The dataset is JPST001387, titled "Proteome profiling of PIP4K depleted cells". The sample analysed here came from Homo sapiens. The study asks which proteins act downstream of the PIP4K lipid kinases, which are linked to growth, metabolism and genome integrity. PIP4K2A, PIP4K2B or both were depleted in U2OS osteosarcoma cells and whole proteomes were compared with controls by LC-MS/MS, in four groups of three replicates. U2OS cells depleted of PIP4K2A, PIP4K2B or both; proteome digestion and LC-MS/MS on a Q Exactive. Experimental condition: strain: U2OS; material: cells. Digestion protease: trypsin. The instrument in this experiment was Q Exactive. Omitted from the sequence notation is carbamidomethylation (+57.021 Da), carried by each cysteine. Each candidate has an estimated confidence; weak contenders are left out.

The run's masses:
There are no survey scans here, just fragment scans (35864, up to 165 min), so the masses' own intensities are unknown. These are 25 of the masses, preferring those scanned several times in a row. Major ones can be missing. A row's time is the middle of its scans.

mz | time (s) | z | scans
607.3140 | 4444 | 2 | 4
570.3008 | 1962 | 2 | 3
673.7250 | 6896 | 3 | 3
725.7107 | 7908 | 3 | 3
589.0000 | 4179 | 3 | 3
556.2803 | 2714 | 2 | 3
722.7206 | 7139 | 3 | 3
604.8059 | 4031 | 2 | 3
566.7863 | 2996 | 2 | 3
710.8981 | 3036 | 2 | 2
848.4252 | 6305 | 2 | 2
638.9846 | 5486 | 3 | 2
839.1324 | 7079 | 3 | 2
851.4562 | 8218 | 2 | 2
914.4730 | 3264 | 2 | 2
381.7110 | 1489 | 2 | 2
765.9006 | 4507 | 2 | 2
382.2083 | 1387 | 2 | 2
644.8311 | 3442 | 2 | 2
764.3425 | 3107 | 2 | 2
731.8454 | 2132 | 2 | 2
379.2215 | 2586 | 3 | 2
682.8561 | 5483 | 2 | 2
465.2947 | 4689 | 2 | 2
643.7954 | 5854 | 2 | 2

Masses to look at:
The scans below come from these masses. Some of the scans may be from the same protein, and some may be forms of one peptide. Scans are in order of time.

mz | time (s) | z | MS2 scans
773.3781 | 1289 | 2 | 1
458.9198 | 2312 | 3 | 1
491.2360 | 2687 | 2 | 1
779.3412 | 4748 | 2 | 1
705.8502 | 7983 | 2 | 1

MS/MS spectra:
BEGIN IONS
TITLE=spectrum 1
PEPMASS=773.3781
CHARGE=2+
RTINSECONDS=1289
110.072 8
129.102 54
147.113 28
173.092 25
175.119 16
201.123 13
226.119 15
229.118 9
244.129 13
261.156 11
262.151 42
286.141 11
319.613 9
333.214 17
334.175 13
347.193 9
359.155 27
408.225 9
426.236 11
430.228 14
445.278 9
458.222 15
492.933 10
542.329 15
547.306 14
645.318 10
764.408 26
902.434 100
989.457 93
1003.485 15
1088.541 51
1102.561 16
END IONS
Interpretation: TAADVVSPGANSVDSR
Confidence: confident
Alternatives: none found
Identified fragments: 902.434 y9; 989.457 y10; 1088.541 y11; 262.151 y2; 359.155 b4; 173.092 b2; 175.119 y1; 226.119 b3-H2O; 458.222 b5; 430.228 a5; 244.129 b3; 286.141 int(ADV)

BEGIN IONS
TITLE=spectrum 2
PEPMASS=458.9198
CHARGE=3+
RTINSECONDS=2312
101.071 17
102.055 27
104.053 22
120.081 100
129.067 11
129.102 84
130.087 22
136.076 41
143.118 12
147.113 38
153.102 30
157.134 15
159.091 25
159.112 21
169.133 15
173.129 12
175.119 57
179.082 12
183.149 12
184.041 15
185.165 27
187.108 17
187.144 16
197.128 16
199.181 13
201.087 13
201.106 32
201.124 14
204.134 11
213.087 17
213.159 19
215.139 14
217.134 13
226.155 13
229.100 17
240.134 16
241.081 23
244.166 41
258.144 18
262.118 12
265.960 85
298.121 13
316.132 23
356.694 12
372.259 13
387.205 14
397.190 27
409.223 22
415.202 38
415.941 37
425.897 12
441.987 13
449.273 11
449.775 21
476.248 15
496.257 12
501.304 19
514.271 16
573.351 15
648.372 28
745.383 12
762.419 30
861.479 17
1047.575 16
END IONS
Interpretation: VPMSVVNFEKPK
Confidence: confident
Alternatives: none found
Identified fragments: 120.081 F immonium; 129.102 y1-H2O; 244.166 y2; 147.113 y1; 415.202 b4; 762.419 y6; 648.372 y5; 102.055 E immonium; 397.190 b4-H2O; 316.132 int(PMS); 104.053 M immonium; 130.087 y1-NH3; 501.304 y4; 861.479 y7; 197.128 b2; 514.271 b5; 1047.575 y9; 169.133 a2; 387.205 a4; 226.155 y2-H2O; 372.259 y3; 298.121 int(PMS-H2O); 496.257 b5-H2O; 425.897 y11 3+; 745.383 y6-NH3

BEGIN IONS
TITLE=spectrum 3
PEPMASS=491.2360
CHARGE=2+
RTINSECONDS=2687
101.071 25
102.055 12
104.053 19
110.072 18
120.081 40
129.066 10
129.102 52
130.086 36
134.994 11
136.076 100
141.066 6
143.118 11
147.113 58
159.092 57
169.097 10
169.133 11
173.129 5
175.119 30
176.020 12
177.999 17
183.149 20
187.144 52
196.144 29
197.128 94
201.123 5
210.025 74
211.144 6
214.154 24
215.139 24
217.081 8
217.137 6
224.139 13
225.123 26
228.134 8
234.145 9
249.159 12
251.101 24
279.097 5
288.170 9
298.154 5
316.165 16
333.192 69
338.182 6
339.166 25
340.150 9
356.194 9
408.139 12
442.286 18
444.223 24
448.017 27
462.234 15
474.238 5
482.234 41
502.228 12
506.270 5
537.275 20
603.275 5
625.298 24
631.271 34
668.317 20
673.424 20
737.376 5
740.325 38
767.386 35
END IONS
Interpretation: QLDYEWK
Confidence: confident
Alternatives: none found
Identified fragments: 136.076 Y immonium; 333.192 y2; 147.113 y1; 159.092 W immonium; 129.102 y1-H2O; 482.234 p-H2O 2+; 740.325 y5; 130.086 y1-NH3; 631.271 b5-H2O; 225.123 b2-NH3; 101.071 a1; 339.166 b3-H2O; 444.223 y3-H2O; 251.101 int(DY-CO); 214.154 a2; 625.298 y4; 316.165 y2-NH3; 462.234 y3; 224.139 b2-H2O; 408.139 int(DYE); 102.055 E immonium; 502.228 b4-H2O; 340.150 b3-NH3; 279.097 int(DY)

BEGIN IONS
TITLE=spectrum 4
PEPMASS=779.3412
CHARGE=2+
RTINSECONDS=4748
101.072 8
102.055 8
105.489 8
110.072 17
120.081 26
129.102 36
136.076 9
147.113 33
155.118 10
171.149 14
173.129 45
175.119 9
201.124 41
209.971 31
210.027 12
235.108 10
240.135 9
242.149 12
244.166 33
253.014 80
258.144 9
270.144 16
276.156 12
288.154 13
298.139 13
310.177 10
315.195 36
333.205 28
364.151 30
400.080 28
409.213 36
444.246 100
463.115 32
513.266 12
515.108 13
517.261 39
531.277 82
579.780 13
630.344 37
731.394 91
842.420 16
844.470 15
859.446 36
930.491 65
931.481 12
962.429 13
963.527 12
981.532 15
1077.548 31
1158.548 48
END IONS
Interpretation: none found

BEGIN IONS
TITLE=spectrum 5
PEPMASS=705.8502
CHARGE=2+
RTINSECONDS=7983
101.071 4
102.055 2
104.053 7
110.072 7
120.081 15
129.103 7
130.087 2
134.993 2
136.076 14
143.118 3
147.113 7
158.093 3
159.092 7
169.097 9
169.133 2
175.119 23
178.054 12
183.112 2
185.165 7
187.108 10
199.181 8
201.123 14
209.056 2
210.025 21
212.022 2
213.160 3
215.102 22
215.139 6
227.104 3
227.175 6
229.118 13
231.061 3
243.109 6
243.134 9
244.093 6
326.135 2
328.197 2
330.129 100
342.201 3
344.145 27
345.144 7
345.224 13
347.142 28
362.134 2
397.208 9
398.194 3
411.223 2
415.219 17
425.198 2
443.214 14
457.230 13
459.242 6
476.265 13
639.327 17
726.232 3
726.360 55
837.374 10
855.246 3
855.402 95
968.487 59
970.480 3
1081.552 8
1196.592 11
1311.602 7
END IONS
Interpretation: VDDLLESYMGIR
Confidence: confident
Alternatives: none found
Identified fragments: 330.129 b3; 855.402 y7; 968.487 y8; 726.360 y6; 344.145 int(DDL); 175.119 y1; 215.102 b2; 639.327 y5; 415.219 a4; 201.123 int(DL-CO); 443.214 b4; 136.076 Y immonium; 229.118 int(DL); 476.265 y4; 457.230 int(DDLL); 345.224 y3; 1196.592 y10; 187.108 a2; 243.134 int(LE); 199.181 int(LL-CO); 104.053 M immonium; 215.139 int(LE-CO); 227.175 int(LL); 459.242 y4-NH3; 158.093 y1-NH3; 231.061 int(DD); 342.201 int(DLL); 328.197 y3-NH3; 425.198 b4-H2O; 102.055 E immonium

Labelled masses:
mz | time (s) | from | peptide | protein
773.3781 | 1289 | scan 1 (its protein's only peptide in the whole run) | TAADVVSPGANSVDSR | OTUD4 (rests on one peptide)
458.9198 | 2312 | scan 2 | VPMSVVNFEKPK | MRPL9
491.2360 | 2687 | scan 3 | QLDYEWK | PRKAA1
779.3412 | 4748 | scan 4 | unknown | -
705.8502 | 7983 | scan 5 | VDDLLESYMGIR | GIPC1 (or a close relative)